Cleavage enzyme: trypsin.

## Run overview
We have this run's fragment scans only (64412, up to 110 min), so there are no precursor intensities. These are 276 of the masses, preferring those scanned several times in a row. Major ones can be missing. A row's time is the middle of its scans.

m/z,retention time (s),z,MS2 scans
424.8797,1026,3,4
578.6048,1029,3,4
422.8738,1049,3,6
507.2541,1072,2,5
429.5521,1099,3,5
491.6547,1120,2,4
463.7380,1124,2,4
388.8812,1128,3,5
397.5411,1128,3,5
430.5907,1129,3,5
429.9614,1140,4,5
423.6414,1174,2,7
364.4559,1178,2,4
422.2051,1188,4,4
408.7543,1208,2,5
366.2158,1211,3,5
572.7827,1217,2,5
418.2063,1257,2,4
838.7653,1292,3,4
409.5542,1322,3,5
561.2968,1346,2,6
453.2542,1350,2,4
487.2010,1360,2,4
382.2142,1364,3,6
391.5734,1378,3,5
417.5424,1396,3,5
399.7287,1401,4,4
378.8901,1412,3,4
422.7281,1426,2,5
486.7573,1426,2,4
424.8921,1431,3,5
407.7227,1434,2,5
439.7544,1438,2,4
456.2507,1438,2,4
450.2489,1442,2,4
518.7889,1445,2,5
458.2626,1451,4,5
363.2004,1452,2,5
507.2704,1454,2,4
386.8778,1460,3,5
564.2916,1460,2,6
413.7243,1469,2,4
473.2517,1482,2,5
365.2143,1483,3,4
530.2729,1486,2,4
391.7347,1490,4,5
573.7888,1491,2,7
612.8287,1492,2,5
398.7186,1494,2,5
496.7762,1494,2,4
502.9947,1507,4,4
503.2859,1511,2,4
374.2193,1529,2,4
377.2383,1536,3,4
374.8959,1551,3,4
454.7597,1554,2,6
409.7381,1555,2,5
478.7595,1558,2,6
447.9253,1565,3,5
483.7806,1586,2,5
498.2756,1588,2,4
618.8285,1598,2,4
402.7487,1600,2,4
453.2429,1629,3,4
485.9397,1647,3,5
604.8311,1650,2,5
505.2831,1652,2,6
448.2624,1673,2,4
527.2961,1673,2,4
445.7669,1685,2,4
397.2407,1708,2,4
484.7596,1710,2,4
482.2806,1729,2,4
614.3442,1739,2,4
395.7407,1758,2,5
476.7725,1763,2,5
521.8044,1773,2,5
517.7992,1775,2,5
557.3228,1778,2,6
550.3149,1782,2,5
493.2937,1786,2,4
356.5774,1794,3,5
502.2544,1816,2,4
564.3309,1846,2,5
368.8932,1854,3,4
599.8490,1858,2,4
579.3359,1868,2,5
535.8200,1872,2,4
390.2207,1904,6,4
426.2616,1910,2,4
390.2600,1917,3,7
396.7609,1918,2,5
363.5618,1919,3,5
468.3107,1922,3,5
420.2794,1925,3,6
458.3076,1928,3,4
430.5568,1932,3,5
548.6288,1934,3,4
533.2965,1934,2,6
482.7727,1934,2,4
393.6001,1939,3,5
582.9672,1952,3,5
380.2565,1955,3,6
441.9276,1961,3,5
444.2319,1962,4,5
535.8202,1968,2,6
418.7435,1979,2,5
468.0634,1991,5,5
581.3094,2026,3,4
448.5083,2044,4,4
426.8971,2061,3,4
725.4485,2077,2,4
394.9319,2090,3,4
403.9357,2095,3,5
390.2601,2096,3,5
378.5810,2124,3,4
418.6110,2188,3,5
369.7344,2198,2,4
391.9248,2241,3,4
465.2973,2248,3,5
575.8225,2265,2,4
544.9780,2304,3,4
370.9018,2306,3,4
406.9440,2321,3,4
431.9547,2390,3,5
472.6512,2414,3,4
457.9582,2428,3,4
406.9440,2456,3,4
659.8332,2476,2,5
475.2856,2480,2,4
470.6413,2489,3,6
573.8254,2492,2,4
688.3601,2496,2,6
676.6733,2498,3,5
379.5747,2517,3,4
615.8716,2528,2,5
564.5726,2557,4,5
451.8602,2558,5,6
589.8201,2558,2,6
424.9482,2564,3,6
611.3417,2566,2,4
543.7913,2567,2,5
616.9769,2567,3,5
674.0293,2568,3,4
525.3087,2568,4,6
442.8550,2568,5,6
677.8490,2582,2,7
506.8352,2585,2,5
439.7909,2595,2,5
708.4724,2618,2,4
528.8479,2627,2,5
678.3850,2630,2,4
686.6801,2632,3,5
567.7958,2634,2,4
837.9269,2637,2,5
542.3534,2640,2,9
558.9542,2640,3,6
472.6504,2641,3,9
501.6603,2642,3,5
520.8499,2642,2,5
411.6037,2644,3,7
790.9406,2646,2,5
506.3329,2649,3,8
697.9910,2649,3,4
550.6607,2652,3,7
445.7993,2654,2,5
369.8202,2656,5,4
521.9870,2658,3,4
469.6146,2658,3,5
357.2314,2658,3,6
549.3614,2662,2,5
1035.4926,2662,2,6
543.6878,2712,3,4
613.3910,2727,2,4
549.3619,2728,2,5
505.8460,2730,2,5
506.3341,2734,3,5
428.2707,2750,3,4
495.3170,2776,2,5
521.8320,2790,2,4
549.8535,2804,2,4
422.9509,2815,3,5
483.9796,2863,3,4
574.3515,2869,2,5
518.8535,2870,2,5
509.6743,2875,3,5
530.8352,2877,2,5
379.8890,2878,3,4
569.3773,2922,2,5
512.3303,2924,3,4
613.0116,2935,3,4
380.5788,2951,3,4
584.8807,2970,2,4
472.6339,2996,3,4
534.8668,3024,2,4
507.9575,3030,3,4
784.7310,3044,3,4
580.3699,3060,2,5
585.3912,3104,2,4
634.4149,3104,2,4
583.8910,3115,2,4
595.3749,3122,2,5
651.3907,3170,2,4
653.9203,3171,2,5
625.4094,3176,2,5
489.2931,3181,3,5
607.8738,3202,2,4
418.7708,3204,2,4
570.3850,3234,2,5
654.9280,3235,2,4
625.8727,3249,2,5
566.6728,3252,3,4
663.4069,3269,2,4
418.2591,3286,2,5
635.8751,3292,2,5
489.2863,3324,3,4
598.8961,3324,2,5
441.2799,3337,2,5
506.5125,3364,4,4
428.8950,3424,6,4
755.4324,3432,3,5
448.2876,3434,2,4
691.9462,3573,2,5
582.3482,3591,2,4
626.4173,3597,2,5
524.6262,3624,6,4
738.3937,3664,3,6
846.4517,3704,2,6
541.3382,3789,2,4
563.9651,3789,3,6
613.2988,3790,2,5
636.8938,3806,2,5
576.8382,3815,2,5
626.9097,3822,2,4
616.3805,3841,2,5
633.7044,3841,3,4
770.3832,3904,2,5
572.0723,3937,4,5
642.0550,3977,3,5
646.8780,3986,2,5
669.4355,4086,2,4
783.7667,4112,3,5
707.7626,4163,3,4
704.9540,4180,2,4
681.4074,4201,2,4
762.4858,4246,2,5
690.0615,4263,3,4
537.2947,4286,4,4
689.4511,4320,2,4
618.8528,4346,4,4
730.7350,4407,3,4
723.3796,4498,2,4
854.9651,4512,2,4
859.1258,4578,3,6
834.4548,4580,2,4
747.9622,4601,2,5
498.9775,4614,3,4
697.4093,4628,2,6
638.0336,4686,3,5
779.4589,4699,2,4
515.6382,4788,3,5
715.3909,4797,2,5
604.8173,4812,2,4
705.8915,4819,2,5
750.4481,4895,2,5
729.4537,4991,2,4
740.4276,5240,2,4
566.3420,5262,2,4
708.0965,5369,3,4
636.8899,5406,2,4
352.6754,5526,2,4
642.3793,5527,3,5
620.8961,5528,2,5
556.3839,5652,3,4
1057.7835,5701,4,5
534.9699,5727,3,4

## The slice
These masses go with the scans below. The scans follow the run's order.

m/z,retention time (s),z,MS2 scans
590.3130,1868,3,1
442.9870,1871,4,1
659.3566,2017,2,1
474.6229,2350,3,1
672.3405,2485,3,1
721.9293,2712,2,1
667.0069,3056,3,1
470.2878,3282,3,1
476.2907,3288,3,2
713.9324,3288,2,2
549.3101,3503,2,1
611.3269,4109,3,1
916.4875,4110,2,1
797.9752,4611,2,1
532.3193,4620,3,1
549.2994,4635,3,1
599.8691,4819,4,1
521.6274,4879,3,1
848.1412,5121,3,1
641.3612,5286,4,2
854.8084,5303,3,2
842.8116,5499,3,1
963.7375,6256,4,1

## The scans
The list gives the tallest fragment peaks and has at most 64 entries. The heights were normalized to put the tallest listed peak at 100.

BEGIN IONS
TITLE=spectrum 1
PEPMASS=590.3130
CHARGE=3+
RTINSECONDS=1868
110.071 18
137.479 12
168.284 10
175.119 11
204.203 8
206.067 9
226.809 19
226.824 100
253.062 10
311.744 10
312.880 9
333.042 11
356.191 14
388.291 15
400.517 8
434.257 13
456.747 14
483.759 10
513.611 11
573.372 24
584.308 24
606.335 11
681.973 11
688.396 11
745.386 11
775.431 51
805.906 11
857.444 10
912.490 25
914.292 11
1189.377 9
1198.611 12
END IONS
Peak labels:
175.12: y1 +R
573.37: y5
688.40: y6 +D
775.43: y7 +S
912.49: y8 +H
456.75: y8(2+)
1198.61: y11 +GTQ
434.26: b1 +[TMTpro]-E
857.44: b5
356.19: b4-H2O(2+)
584.31: precursor-H2O(3+)
110.07: imm. H
Proposed peptide: [TMTpro]-EHGTQHSDAILTR - 99%

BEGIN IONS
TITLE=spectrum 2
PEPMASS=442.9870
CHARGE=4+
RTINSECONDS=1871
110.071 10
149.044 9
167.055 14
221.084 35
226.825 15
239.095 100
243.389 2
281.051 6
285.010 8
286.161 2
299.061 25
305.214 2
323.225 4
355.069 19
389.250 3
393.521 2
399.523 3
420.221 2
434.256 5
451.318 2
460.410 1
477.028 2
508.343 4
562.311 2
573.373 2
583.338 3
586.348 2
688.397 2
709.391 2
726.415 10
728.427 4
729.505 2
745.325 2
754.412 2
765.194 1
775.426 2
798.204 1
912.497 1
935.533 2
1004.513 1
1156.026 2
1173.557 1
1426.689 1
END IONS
Same neutral mass as scan 1, at another charge and at about the same time. The peaks in common include that scan's b1, y5, y6, y7 and y8.
Peak labels:
389.25: y3 +LTR
573.37: y5 +AI
688.40: y6 +D
775.43: y7 +S
912.50: y8 +H
434.26: b1 +[TMTpro]-E
286.16: b2(2+) +H
399.52: b8(3+)
420.22: b5-H2O(2+)
110.07: imm. H
305.21: whole tag
Proposed peptide: [TMTpro]-EHGTQHSDAILTR - 90%

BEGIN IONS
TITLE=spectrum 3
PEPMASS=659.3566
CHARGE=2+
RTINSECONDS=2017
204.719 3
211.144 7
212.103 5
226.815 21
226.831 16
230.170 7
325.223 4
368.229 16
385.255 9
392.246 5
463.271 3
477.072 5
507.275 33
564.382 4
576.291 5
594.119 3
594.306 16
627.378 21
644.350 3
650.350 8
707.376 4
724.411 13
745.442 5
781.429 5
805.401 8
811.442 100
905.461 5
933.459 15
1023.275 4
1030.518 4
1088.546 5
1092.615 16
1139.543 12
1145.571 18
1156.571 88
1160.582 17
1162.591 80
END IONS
Peak labels:
385.26: y3 +PLR
724.41: y6 +PNQ
811.44: y7 +S
392.25: b1 +[TMTpro]-S
507.28: b2 +D
594.31: b3 +S
805.40: b5 +PN
933.46: b6 +Q
1030.52: b7 +P
368.23: y3-NH3
707.38: y6-NH3
576.29: b3-H2O
905.46: a6
650.35: precursor-H2O(2+)
Proposed peptide: [TMTpro]-SDSPNQPLR - 99%

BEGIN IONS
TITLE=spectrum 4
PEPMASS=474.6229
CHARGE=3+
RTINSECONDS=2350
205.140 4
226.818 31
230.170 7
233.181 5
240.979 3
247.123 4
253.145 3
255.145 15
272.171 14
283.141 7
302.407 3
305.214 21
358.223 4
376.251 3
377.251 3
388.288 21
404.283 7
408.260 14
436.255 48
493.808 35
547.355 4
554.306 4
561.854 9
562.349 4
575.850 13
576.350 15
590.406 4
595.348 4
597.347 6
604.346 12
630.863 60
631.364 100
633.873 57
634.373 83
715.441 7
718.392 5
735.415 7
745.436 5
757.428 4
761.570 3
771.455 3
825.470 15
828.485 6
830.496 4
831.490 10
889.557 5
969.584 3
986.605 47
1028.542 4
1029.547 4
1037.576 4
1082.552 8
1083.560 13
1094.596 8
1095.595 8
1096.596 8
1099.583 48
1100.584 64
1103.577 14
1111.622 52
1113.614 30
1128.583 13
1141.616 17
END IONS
Peak labels:
272.17: y2 +PR
889.56: y5 +ANK[TMTpro]
986.61: y6 +P
493.81: y6(2+)
436.26: b1 +[TMTpro]-M
604.35: b3 +PA
718.39: b4 +N
575.85: b5(2+) +K[TMTpro]
255.15: y2-NH3
969.58: y6-NH3
408.26: a1
576.35: a3
283.14: internal PAN
715.44: internal PANK[TMTpro]
305.21: whole tag
Proposed peptide: [TMTpro]-MPANK[TMTpro]PR - 99%

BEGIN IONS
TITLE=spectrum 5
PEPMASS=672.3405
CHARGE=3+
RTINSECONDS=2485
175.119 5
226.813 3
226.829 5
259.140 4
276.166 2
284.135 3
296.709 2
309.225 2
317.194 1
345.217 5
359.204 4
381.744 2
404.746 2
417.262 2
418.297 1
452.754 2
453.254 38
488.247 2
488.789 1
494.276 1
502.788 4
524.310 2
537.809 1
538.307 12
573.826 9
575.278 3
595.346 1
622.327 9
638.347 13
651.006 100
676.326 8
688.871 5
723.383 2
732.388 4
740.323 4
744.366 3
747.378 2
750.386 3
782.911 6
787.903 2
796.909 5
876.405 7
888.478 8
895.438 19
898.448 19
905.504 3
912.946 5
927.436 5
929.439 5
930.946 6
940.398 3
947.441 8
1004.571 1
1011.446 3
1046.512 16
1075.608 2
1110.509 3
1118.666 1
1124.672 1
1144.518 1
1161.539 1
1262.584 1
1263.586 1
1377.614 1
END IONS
Peak labels:
175.12: y1 +R
276.17: y2 +T
740.32: y6
940.40: y8 +AE
1011.45: y9 +A
1110.51: y10 +V
418.30: b1 +[TMTpro]-I
345.22: b3(2+) +RD
905.50: b5 +TD
453.25: b5(2+)
1004.57: b6 +V
502.79: b6(2+)
1075.61: b7 +A
538.31: b7(2+)
573.83: b8(2+) +A
638.35: b9(2+) +E
688.87: b10(2+) +T
732.39: b11(2+) +S
796.91: b12(2+) +E
259.14: y2-NH3
359.20: y3-CH4SO
488.25: y4-CH4SO
575.28: y5-CH4SO
676.33: y6-CH4SO
876.41: y8-CH4SO
947.44: y9-CH4SO
1046.51: y10-CH4SO
1161.54: y11-CH4SO
1262.58: y12-CH4SO
1377.61: y13-CH4SO
888.48: b5-NH3
494.28: b6-NH3(2+)
723.38: b11-H2O(2+)
787.90: b12-H2O(2+)
651.01: precursor-CH4SO(3+)
1263.59: y12-CH4SO M+1
Proposed peptide: [TMTpro]-IRDTDVAAETSEM[Oxidation]TR - 99%

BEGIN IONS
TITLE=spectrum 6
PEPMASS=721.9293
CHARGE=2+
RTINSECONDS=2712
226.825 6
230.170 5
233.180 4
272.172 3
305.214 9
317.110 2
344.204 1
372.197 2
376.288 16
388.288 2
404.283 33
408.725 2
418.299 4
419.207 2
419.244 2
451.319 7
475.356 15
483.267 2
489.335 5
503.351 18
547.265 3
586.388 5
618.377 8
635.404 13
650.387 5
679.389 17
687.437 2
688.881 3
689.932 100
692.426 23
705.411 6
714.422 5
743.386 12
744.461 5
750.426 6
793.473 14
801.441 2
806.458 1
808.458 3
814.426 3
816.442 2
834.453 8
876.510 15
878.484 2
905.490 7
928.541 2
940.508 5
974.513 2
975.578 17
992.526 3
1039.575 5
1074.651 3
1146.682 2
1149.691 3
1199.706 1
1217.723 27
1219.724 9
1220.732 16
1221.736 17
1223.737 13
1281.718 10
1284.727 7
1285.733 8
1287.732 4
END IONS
Peak labels:
451.32: y1 +K[TMTpro]
635.40: y3 +PS
692.43: y4 +G
793.47: y5 +T
940.51: y6 +M[Oxidation]
1039.58: y7 +V
404.28: b1 +[TMTpro]-V
503.35: b2 +V
650.39: b3 +M[Oxidation]
808.46: b5 +TG
618.38: y3-NH3
876.51: y6-CH4SO
975.58: y7-CH4SO
586.39: b3-CH4SO
687.44: b4-CH4SO
744.46: b5-CH4SO
928.54: b7-CH4SO
376.29: a1
475.36: a2
689.93: precursor-CH4SO(2+)
305.21: whole tag
Proposed peptide: [TMTpro]-VVM[Oxidation]TGPSK[TMTpro] - 99%
Another precursor seems to contribute: [TMTpro]-LAESEASNDQAPVQM[Oxidation]PR (3+, m/z 721.69): y2 272.17, y3 419.21, b2 489.34, y4 547.27, b4 705.41, y6 743.39, y7 814.43, b5 834.45, b6 905.49, b7 992.53

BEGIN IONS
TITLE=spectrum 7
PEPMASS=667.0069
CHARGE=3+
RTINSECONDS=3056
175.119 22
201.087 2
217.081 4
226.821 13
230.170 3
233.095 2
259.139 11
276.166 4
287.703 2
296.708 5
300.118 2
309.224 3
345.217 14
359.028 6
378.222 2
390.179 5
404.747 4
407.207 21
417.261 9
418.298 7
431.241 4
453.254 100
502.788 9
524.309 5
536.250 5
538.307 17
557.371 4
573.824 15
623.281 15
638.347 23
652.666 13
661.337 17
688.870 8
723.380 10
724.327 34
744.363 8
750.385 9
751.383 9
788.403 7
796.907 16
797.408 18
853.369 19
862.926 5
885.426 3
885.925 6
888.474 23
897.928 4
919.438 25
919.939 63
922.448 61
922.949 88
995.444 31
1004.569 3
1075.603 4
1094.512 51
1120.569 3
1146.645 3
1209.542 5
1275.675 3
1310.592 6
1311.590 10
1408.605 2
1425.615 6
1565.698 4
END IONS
Compared with scan 5, this peptide measures about 16.00 Da lighter. Recurring here: that scan's b7, b7(2+), b8(2+), b9(2+), b10(2+), b12(2+), y1 and y2. Moved by the same mass: scan 5's y6 to 724.33, y9 to 995.44, y10 to 1094.51.
Peak labels:
175.12: y1 +R
276.17: y2 +T
407.21: y3 +M
536.25: y4 +E
623.28: y5 +S
724.33: y6 +T
853.37: y7 +E
995.44: y9 +AA
1094.51: y10 +V
1209.54: y11 +D
1310.59: y12 +T
1425.62: y13 +D
418.30: b1 +[TMTpro]-I
287.70: b2(2+) +R
345.22: b3(2+) +D
453.25: b5(2+) +TD
1004.57: b6 +V
502.79: b6(2+)
1075.60: b7 +A
538.31: b7(2+)
1146.65: b8 +A
573.82: b8(2+)
1275.68: b9 +E
638.35: b9(2+)
688.87: b10(2+) +T
796.91: b12(2+) +SE
259.14: y2-NH3
390.18: y3-NH3
557.37: b2-NH3
888.47: b5-NH3
723.38: b11-H2O(2+)
661.34: precursor-NH3(3+)
201.09: internal AE
217.08: internal DT
233.10: internal MT
797.41: b12(2+) M+1
1311.59: y12 M+1
Proposed peptide: [TMTpro]-IRDTDVAAETSEMTR - 99%

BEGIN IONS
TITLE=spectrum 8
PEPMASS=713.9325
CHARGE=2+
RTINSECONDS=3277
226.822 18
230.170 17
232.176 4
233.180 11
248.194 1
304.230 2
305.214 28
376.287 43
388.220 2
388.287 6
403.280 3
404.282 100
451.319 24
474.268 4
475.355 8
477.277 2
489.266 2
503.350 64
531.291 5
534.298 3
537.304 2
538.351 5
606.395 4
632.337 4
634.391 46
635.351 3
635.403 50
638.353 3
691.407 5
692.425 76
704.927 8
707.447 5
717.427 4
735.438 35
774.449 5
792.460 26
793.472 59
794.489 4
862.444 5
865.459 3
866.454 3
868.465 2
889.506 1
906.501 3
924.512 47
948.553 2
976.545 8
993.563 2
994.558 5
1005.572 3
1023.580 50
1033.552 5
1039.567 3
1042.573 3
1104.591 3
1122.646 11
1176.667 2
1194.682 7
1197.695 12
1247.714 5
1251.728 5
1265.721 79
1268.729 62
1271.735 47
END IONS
Against scan 6, the neutral mass is about 15.99 Da lighter. Recurring here: scan 6's b1, b2, y1, y3, y4 and y5. Shifted by that mass: scan 6's b3 to 634.39, b5 to 792.46, y6 to 924.51, y7 to 1023.58.
Peak labels:
451.32: y1 +K[TMTpro]
538.35: y2 +S
635.40: y3 +P
692.43: y4 +G
793.47: y5 +T
924.51: y6 +M
1023.58: y7 +V
404.28: b1 +[TMTpro]-V
503.35: b2 +V
634.39: b3 +M
735.44: b4 +T
792.46: b5 +G
889.51: b6 +P
976.55: b7 +S
906.50: y6-H2O
1005.57: y7-H2O
717.43: b4-H2O
774.45: b5-H2O
376.29: a1
475.36: a2
606.40: a3
707.45: a4
948.55: a7
704.93: precursor-H2O(2+)
305.21: whole tag
Proposed peptide: [TMTpro]-VVMTGPSK[TMTpro] - 99%

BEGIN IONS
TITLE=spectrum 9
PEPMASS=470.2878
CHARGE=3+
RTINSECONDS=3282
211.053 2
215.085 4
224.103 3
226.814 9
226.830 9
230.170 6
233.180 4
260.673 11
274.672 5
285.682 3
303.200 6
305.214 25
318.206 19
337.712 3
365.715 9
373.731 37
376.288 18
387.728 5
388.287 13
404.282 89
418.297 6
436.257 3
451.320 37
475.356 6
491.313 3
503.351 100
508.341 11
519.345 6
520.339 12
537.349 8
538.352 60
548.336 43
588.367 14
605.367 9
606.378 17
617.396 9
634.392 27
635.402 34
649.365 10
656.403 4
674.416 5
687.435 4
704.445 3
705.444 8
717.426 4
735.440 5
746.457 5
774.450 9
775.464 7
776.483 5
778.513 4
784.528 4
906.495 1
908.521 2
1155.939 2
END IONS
Peak labels: nothing assigned
Proposed peptide: none found

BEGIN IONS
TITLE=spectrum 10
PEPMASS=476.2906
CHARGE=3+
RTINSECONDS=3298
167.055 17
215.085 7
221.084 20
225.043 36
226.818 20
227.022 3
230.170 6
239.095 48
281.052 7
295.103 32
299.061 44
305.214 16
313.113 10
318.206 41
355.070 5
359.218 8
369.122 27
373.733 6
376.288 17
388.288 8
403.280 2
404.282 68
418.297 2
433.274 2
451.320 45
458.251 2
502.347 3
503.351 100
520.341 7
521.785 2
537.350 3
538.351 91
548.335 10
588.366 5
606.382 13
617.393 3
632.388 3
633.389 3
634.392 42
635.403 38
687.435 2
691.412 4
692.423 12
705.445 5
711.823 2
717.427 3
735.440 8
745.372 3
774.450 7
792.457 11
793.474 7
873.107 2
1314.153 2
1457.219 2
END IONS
Same neutral mass as scan 8, at another charge and at about the same time. Recurring here: scan 8's b3, b4, b5, y1, y2, y3, y4 and y5.
Peak labels:
451.32: y1 +K[TMTpro]
538.35: y2 +S
635.40: y3 +P
318.21: y3(2+)
692.42: y4 +G
793.47: y5 +T
404.28: b1 +[TMTpro]-V
503.35: b2 +V
634.39: b3 +M
735.44: b4 +T
792.46: b5 +G
520.34: y2-H2O
617.39: y3-H2O
717.43: b4-H2O
774.45: b5-H2O
376.29: a1
305.21: whole tag
Proposed peptide: [TMTpro]-VVMTGPSK[TMTpro] - 99%

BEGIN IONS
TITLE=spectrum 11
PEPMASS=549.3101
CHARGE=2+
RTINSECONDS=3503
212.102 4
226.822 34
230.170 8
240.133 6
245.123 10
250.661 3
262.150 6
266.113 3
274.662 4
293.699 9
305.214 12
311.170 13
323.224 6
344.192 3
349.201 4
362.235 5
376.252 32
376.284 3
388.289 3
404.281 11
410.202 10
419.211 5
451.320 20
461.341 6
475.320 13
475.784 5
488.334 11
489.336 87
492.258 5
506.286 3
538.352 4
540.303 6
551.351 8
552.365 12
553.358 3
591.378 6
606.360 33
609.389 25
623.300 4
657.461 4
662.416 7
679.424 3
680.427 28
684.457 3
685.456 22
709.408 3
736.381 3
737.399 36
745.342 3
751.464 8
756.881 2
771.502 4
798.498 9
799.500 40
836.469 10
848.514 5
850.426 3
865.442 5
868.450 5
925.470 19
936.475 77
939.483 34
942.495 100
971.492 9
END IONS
Peak labels:
262.15: y2 +SR
492.26: y4 +MV
623.30: y5 +M
736.38: y6 +L
362.24: b1 +[TMTpro]-G
475.32: b2 +L
606.36: b3 +M
737.40: b4 +M
836.47: b5 +V
245.12: y2-NH3
344.19: y3-NH3
709.41: a4
540.30: precursor-H2O(2+)
305.21: whole tag
Proposed peptide: [TMTpro]-GLMMVSR - 90%
Another precursor seems to contribute: [TMTpro]-AIPVNPAAGTK[TMTpro] (3+, m/z 549.67): y1 451.32, b2 489.34, y2 552.37, y3 609.39, y4 680.43, b4 685.46, y5 751.46, b5 799.50, y6 848.51

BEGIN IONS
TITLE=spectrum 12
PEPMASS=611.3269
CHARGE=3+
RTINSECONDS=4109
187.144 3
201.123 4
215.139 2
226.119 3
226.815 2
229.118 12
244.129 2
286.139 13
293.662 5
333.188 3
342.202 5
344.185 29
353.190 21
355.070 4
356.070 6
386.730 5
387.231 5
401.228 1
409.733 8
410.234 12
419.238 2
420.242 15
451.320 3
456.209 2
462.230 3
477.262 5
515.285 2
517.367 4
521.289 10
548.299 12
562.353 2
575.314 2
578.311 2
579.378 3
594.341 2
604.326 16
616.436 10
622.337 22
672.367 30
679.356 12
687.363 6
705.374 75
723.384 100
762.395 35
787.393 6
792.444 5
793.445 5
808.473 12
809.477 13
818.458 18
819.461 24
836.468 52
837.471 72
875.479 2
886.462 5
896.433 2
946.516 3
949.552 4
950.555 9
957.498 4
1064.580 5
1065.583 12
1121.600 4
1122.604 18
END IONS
Peak labels:
333.19: y3 +GTR
462.23: y4 +E
575.31: y5 +I
672.37: y6 +P
787.39: y7 +D
886.46: y8 +V
957.50: y9 +A
477.26: b2 +[TMTpro]-GD
548.30: b3 +A
762.40: b5 +VD
875.48: b6 +I
946.52: b7 +A
Proposed peptide: [TMTpro]-GDAVDIAVDPIEGTR - 90%

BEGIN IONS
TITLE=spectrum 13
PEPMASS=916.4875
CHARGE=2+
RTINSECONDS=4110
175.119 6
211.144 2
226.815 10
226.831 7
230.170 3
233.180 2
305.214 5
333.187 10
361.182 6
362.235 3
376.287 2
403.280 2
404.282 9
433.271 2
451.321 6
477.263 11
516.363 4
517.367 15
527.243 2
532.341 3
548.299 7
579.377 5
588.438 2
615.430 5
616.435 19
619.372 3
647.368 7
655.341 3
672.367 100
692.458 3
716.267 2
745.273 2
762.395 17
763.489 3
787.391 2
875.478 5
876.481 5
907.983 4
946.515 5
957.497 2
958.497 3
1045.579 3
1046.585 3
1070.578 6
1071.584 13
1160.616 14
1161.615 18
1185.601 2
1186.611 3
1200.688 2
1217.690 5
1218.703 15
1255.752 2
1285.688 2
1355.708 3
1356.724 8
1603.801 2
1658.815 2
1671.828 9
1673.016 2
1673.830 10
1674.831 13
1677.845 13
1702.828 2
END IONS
Same neutral mass as scan 12, at another charge and at about the same time. Recurring here: that scan's b3, b5, b6, b7, y3, y6, y7 and y9.
Peak labels:
175.12: y1 +R
333.19: y3 +GT
672.37: y6 +PIE
787.39: y7 +D
957.50: y9 +AV
1070.58: y10 +I
1185.60: y11 +D
1355.71: y13 +AV
362.24: b1 +[TMTpro]-G
477.26: b2 +D
548.30: b3 +A
647.37: b4 +V
762.40: b5 +D
875.48: b6 +I
946.52: b7 +A
1045.58: b8 +V
1160.62: b9 +D
655.34: y6-NH3
619.37: a4
907.98: precursor-NH3(2+)
211.14: internal PI
305.21: whole tag
1046.59: b8 M+1
1161.62: b9 M+1
1186.61: y11 M+1
Proposed peptide: [TMTpro]-GDAVDIAVDPIEGTR - 99%

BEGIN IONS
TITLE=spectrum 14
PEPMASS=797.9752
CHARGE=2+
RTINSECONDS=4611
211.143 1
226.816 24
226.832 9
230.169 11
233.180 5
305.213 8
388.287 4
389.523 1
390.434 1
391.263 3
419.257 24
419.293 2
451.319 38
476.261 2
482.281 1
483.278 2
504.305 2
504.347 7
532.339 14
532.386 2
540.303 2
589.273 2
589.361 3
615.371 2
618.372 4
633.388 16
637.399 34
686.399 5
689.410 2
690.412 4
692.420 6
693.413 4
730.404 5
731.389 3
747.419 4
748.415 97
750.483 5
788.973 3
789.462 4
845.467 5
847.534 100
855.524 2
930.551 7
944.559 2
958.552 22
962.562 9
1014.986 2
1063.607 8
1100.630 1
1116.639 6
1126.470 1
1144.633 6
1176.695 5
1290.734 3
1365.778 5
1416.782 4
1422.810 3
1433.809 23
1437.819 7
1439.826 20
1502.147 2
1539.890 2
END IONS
Peak labels:
451.32: y1 +K[TMTpro]
637.40: y2 +W
750.48: y3 +L
847.53: y4 +P
962.56: y5 +D
1063.61: y6 +T
1176.70: y7 +L
419.26: b1 +[TMTpro]-N
532.34: b2 +L
633.39: b3 +T
748.42: b4 +D
845.47: b5 +P
958.55: b6 +L
1144.63: b7 +W
944.56: y5-H2O
730.40: b4-H2O
731.39: b4-NH3
391.26: a1
504.35: a2
930.55: a6
1116.64: a7
788.97: precursor-H2O(2+)
789.46: precursor-NH3(2+)
211.14: internal PL
305.21: whole tag
Proposed peptide: [TMTpro]-NLTDPLWK[TMTpro] - 99%

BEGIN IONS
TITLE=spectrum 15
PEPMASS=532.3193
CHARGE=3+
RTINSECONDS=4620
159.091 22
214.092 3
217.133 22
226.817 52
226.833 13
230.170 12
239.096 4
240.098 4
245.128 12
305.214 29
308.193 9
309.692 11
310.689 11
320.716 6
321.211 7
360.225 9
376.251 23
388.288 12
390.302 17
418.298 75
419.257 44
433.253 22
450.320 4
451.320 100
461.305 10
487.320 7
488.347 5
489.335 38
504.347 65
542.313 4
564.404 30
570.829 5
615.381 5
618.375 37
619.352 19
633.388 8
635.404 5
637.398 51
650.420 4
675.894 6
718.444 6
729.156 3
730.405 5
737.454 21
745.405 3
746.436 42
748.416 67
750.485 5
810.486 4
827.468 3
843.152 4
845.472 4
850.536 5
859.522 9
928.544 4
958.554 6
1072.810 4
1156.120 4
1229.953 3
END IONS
The same neutral mass as scan 14, at another charge and at about the same time. Recurring here: scan 14's b1, b3, b4, b5, b6, y1, y2 and y3.
Peak labels:
451.32: y1 +K[TMTpro]
637.40: y2 +W
750.49: y3 +L
419.26: b1 +[TMTpro]-N
633.39: b3 +LT
748.42: b4 +D
845.47: b5 +P
958.55: b6 +L
310.69: y2-NH3(2+)
615.38: b3-H2O
730.41: b4-H2O
504.35: a2
159.09: imm. W
305.21: whole tag
Proposed peptide: [TMTpro]-NLTDPLWK[TMTpro] - 99%

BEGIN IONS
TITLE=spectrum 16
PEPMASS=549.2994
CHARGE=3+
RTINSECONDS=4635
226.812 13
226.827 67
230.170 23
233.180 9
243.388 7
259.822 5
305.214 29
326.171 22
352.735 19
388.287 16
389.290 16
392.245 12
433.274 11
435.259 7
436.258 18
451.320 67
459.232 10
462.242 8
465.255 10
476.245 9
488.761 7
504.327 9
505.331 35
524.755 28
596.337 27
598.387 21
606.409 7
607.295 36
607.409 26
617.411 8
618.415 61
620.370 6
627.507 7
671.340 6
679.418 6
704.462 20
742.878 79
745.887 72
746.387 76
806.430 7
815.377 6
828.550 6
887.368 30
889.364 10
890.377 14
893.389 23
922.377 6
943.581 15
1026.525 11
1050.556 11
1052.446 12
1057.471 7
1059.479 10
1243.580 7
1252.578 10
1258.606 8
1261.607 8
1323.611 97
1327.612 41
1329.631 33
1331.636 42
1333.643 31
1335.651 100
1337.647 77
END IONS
Peak labels: nothing assigned
Proposed peptide: no reliable match
Several fragments fit a peptide of similar m/z: [TMTpro]-SIIPIDPGVK[TMTpro] (3+, m/z 549.68): y1 451.32, b2 505.33, y3 607.41, b3 618.42, y4 704.46, b5 828.55, b6 943.58

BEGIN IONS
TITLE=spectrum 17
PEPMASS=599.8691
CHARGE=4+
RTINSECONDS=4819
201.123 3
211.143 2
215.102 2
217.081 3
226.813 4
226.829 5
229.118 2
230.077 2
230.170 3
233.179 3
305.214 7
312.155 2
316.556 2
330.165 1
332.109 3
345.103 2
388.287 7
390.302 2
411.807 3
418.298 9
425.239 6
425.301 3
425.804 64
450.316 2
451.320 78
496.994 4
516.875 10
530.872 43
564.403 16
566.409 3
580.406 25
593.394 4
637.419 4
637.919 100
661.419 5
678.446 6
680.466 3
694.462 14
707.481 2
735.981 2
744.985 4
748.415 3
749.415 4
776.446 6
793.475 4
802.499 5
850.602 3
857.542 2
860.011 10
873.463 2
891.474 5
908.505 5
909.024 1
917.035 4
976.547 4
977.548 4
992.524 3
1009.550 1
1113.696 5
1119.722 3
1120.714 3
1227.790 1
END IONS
Peak labels:
451.32: y1 +K[TMTpro]
564.40: y2 +L
678.45: y3 +N
793.48: y4 +D
908.51: y5 +D
1009.55: y6 +T
418.30: b1 +[TMTpro]-I
850.60: b2 +K[TMTpro]
425.80: b2(2+)
530.87: b4(2+) +PI
580.41: b5(2+) +V
637.92: b6(2+) +D
694.46: b7(2+) +L
744.99: b8(2+) +T
802.50: b9(2+) +D
860.01: b10(2+) +D
917.04: b11(2+) +N
661.42: y3-NH3
776.45: y4-NH3
891.47: y5-NH3
992.52: y6-NH3
735.98: b8-H2O(2+)
390.30: a1
201.12: internal DL-CO
211.14: internal PI
215.10: internal VD
217.08: internal TD
229.12: internal DL
230.08: internal DN
312.16: internal DLT-H2O
330.17: internal DLT
332.11: internal TDD
345.10: internal DDN
425.24: internal PIVD
305.21: whole tag
Proposed peptide: [TMTpro]-IK[TMTpro]PIVDLTDDNLK[TMTpro] - 95%

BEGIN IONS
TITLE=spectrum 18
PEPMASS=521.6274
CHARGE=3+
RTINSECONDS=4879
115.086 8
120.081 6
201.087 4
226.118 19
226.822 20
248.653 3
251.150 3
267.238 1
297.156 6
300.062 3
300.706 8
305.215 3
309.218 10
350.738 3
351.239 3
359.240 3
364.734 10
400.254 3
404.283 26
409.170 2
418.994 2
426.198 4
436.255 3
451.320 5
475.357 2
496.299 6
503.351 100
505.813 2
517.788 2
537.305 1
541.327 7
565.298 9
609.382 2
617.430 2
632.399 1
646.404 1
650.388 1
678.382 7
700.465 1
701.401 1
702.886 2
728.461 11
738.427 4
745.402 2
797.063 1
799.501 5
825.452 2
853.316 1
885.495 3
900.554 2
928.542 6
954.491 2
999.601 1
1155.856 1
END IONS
Peak labels:
359.24: y3 +LAR
496.30: y4 +H
248.65: y4(2+)
609.38: y5 +I
738.43: y6 +E
885.50: y7 +F
436.26: b1 +[TMTpro]-M
565.30: b2 +E
678.38: b3 +I
825.45: b4 +F
954.49: b5 +E
537.31: a2
650.39: a3
120.08: imm. F
305.22: whole tag
Proposed peptide: [TMTpro]-MEIFEIHLAR - 99%

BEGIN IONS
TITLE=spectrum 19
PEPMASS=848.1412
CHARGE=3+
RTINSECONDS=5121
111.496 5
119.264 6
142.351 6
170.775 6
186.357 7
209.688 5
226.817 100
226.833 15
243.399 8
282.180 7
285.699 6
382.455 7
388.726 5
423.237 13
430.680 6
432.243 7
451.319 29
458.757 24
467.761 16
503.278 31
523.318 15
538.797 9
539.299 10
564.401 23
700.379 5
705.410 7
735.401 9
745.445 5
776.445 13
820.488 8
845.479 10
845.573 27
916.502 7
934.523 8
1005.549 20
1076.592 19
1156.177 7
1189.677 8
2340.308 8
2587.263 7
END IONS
Peak labels:
451.32: y1 +K[TMTpro]
564.40: y2 +I
845.57: y5 +PAI
705.41: b4
776.45: b5 +A
934.52: b7 +SA
1005.55: b8 +A
1076.59: b9 +A
1189.68: b10 +L
845.48: b6-H2O
916.50: b7-H2O
282.18: internal PAI
Proposed peptide: [TMTpro]-ITDAASAAALMTEM[Oxidation]PAIIK[TMTpro] - 55%; alternatively [TMTpro]-ITDAASAAALM[Oxidation]TEMPAIIK[TMTpro] - 40%
The doubt is over which residue is modified.

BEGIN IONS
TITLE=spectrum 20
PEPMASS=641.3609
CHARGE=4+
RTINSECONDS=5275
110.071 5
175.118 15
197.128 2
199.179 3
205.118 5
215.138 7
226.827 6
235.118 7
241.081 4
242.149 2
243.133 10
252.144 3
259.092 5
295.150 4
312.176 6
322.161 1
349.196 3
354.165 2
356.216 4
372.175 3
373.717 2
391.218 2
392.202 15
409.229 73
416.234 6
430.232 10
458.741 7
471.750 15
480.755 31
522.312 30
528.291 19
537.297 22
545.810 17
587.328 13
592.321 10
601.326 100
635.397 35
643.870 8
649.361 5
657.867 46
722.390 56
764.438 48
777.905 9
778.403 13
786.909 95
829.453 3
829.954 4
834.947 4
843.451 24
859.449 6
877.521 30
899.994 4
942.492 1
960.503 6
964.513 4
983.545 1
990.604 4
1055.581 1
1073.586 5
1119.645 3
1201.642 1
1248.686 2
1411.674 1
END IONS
Peak labels:
175.12: y1 +R
312.18: y2 +H
409.23: y3 +P
205.12: y3(2+)
522.31: y4 +L
635.40: y5 +L
764.44: y6 +E
877.52: y7 +L
990.60: y8 +I
1119.65: y9 +E
1248.69: y10 +E
722.39: b4
859.45: b5 +H
430.23: b5(2+)
960.50: b6 +T
480.76: b6(2+)
1073.59: b7 +L
537.30: b7(2+)
1201.64: b8 +Q
601.33: b8(2+)
657.87: b9(2+) +I
786.91: b11(2+) +EE
843.45: b12(2+) +I
899.99: b13(2+) +L
964.51: b14(2+) +E
295.15: y2-NH3
391.22: y3-H2O
392.20: y3-NH3
373.72: y6-H2O(2+)
942.49: b6-H2O
471.75: b6-H2O(2+)
1055.58: b7-H2O
528.29: b7-H2O(2+)
592.32: b8-H2O(2+)
777.91: b11-H2O(2+)
778.40: b11-NH3(2+)
197.13: internal TL-H2O
215.14: internal TL
235.12: internal PH
241.08: internal EE-H2O
242.15: internal LQ
243.13: internal IE
259.09: internal EE
354.17: internal IEE-H2O
356.22: internal EIL
372.18: internal IEE
110.07: imm. H
Proposed peptide: [TMTpro]-TTNTHTLQIEEILELLPHR - 99%

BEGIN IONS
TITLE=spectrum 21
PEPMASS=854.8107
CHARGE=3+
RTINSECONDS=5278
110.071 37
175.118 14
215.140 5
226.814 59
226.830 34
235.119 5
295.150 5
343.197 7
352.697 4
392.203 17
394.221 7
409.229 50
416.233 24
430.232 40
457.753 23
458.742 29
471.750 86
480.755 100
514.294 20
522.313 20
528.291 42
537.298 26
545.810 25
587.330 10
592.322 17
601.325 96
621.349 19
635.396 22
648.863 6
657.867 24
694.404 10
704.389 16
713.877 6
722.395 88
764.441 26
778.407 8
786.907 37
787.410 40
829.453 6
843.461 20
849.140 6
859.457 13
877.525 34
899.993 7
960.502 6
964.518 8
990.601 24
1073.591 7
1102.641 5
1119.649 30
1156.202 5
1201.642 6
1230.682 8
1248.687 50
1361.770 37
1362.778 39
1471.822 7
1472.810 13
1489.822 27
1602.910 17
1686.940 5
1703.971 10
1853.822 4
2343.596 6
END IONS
Same neutral mass as scan 20, at another charge and at about the same time. Shared peaks include that scan's y3, y4, y5, y6, y7, y8, y9 and y10.
Peak labels:
175.12: y1 +R
409.23: y3 +PH
522.31: y4 +L
635.40: y5 +L
764.44: y6 +E
877.53: y7 +L
990.60: y8 +I
1119.65: y9 +E
1248.69: y10 +E
1361.77: y11 +I
1489.82: y12 +Q
1602.91: y13 +L
1703.97: y14 +T
621.35: b3 +[TMTpro]-TTN
722.40: b4 +T
859.46: b5 +H
430.23: b5(2+)
960.50: b6 +T
480.76: b6(2+)
1073.59: b7 +L
537.30: b7(2+)
1201.64: b8 +Q
601.33: b8(2+)
657.87: b9(2+) +I
786.91: b11(2+) +EE
843.46: b12(2+) +I
899.99: b13(2+) +L
964.52: b14(2+) +E
295.15: y2-NH3
392.20: y3-NH3
1230.68: y10-H2O
1471.82: y12-H2O
1472.81: y12-NH3
1686.94: y14-NH3
704.39: b4-H2O
471.75: b6-H2O(2+)
528.29: b7-H2O(2+)
592.32: b8-H2O(2+)
648.86: b9-H2O(2+)
713.88: b10-NH3(2+)
778.41: b11-NH3(2+)
694.40: a4
849.14: precursor-NH3(3+)
215.14: internal TL
235.12: internal PH
343.20: internal TLQ
110.07: imm. H
787.41: b11(2+) M+1
1362.78: y11 M+1
Proposed peptide: [TMTpro]-TTNTHTLQIEEILELLPHR - 99%

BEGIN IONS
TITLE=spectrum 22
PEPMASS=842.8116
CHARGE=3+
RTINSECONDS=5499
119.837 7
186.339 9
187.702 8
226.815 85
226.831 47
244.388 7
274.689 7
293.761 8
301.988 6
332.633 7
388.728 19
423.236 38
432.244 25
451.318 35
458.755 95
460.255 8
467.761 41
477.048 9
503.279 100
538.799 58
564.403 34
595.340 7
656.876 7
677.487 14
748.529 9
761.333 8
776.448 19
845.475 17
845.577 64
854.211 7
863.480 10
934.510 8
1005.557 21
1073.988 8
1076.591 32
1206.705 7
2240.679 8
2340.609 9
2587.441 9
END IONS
Peak labels:
451.32: y1 +K[TMTpro]
564.40: y2 +I
677.49: y3 +I
748.53: y4 +A
845.58: y5 +P
1206.71: y8 +TEM
776.45: b5
863.48: b6 +S
934.51: b7 +A
1005.56: b8 +A
1076.59: b9 +A
595.34: y8-NH3(2+)
845.48: b6-H2O
Proposed peptide: [TMTpro]-ITDAASAAALMTEMPAIIK[TMTpro] - 99%

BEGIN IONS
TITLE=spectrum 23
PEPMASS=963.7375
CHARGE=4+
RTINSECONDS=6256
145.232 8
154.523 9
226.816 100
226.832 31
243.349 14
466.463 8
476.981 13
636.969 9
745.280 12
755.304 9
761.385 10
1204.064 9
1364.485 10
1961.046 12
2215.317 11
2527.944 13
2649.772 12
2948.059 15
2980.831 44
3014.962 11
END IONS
Peak labels: nothing assigned
Proposed peptide: unassigned

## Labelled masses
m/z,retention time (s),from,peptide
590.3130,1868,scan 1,[TMTpro]-EHGTQHSDAILTR
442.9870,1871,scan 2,[TMTpro]-EHGTQHSDAILTR
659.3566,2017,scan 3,[TMTpro]-SDSPNQPLR
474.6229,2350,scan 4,[TMTpro]-MPANK[TMTpro]PR
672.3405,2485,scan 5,[TMTpro]-IRDTDVAAETSEM[Oxidation]TR
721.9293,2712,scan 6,[TMTpro]-VVM[Oxidation]TGPSK[TMTpro]
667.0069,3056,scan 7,[TMTpro]-IRDTDVAAETSEMTR
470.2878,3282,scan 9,unknown
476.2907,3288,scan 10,[TMTpro]-VVMTGPSK[TMTpro]
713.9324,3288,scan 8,[TMTpro]-VVMTGPSK[TMTpro]
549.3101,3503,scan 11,[TMTpro]-GLMMVSR
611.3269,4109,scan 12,[TMTpro]-GDAVDIAVDPIEGTR
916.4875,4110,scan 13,[TMTpro]-GDAVDIAVDPIEGTR
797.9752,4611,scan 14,[TMTpro]-NLTDPLWK[TMTpro]
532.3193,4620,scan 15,[TMTpro]-NLTDPLWK[TMTpro]
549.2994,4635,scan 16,unknown
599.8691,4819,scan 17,[TMTpro]-IK[TMTpro]PIVDLTDDNLK[TMTpro]
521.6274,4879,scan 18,[TMTpro]-MEIFEIHLAR
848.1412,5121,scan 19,[TMTpro]-ITDAASAAALMTEM[Oxidation]PAIIK[TMTpro] (site uncertain)
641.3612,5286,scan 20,[TMTpro]-TTNTHTLQIEEILELLPHR
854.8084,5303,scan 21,[TMTpro]-TTNTHTLQIEEILELLPHR
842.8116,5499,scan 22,[TMTpro]-ITDAASAAALMTEMPAIIK[TMTpro]
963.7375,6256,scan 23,unknown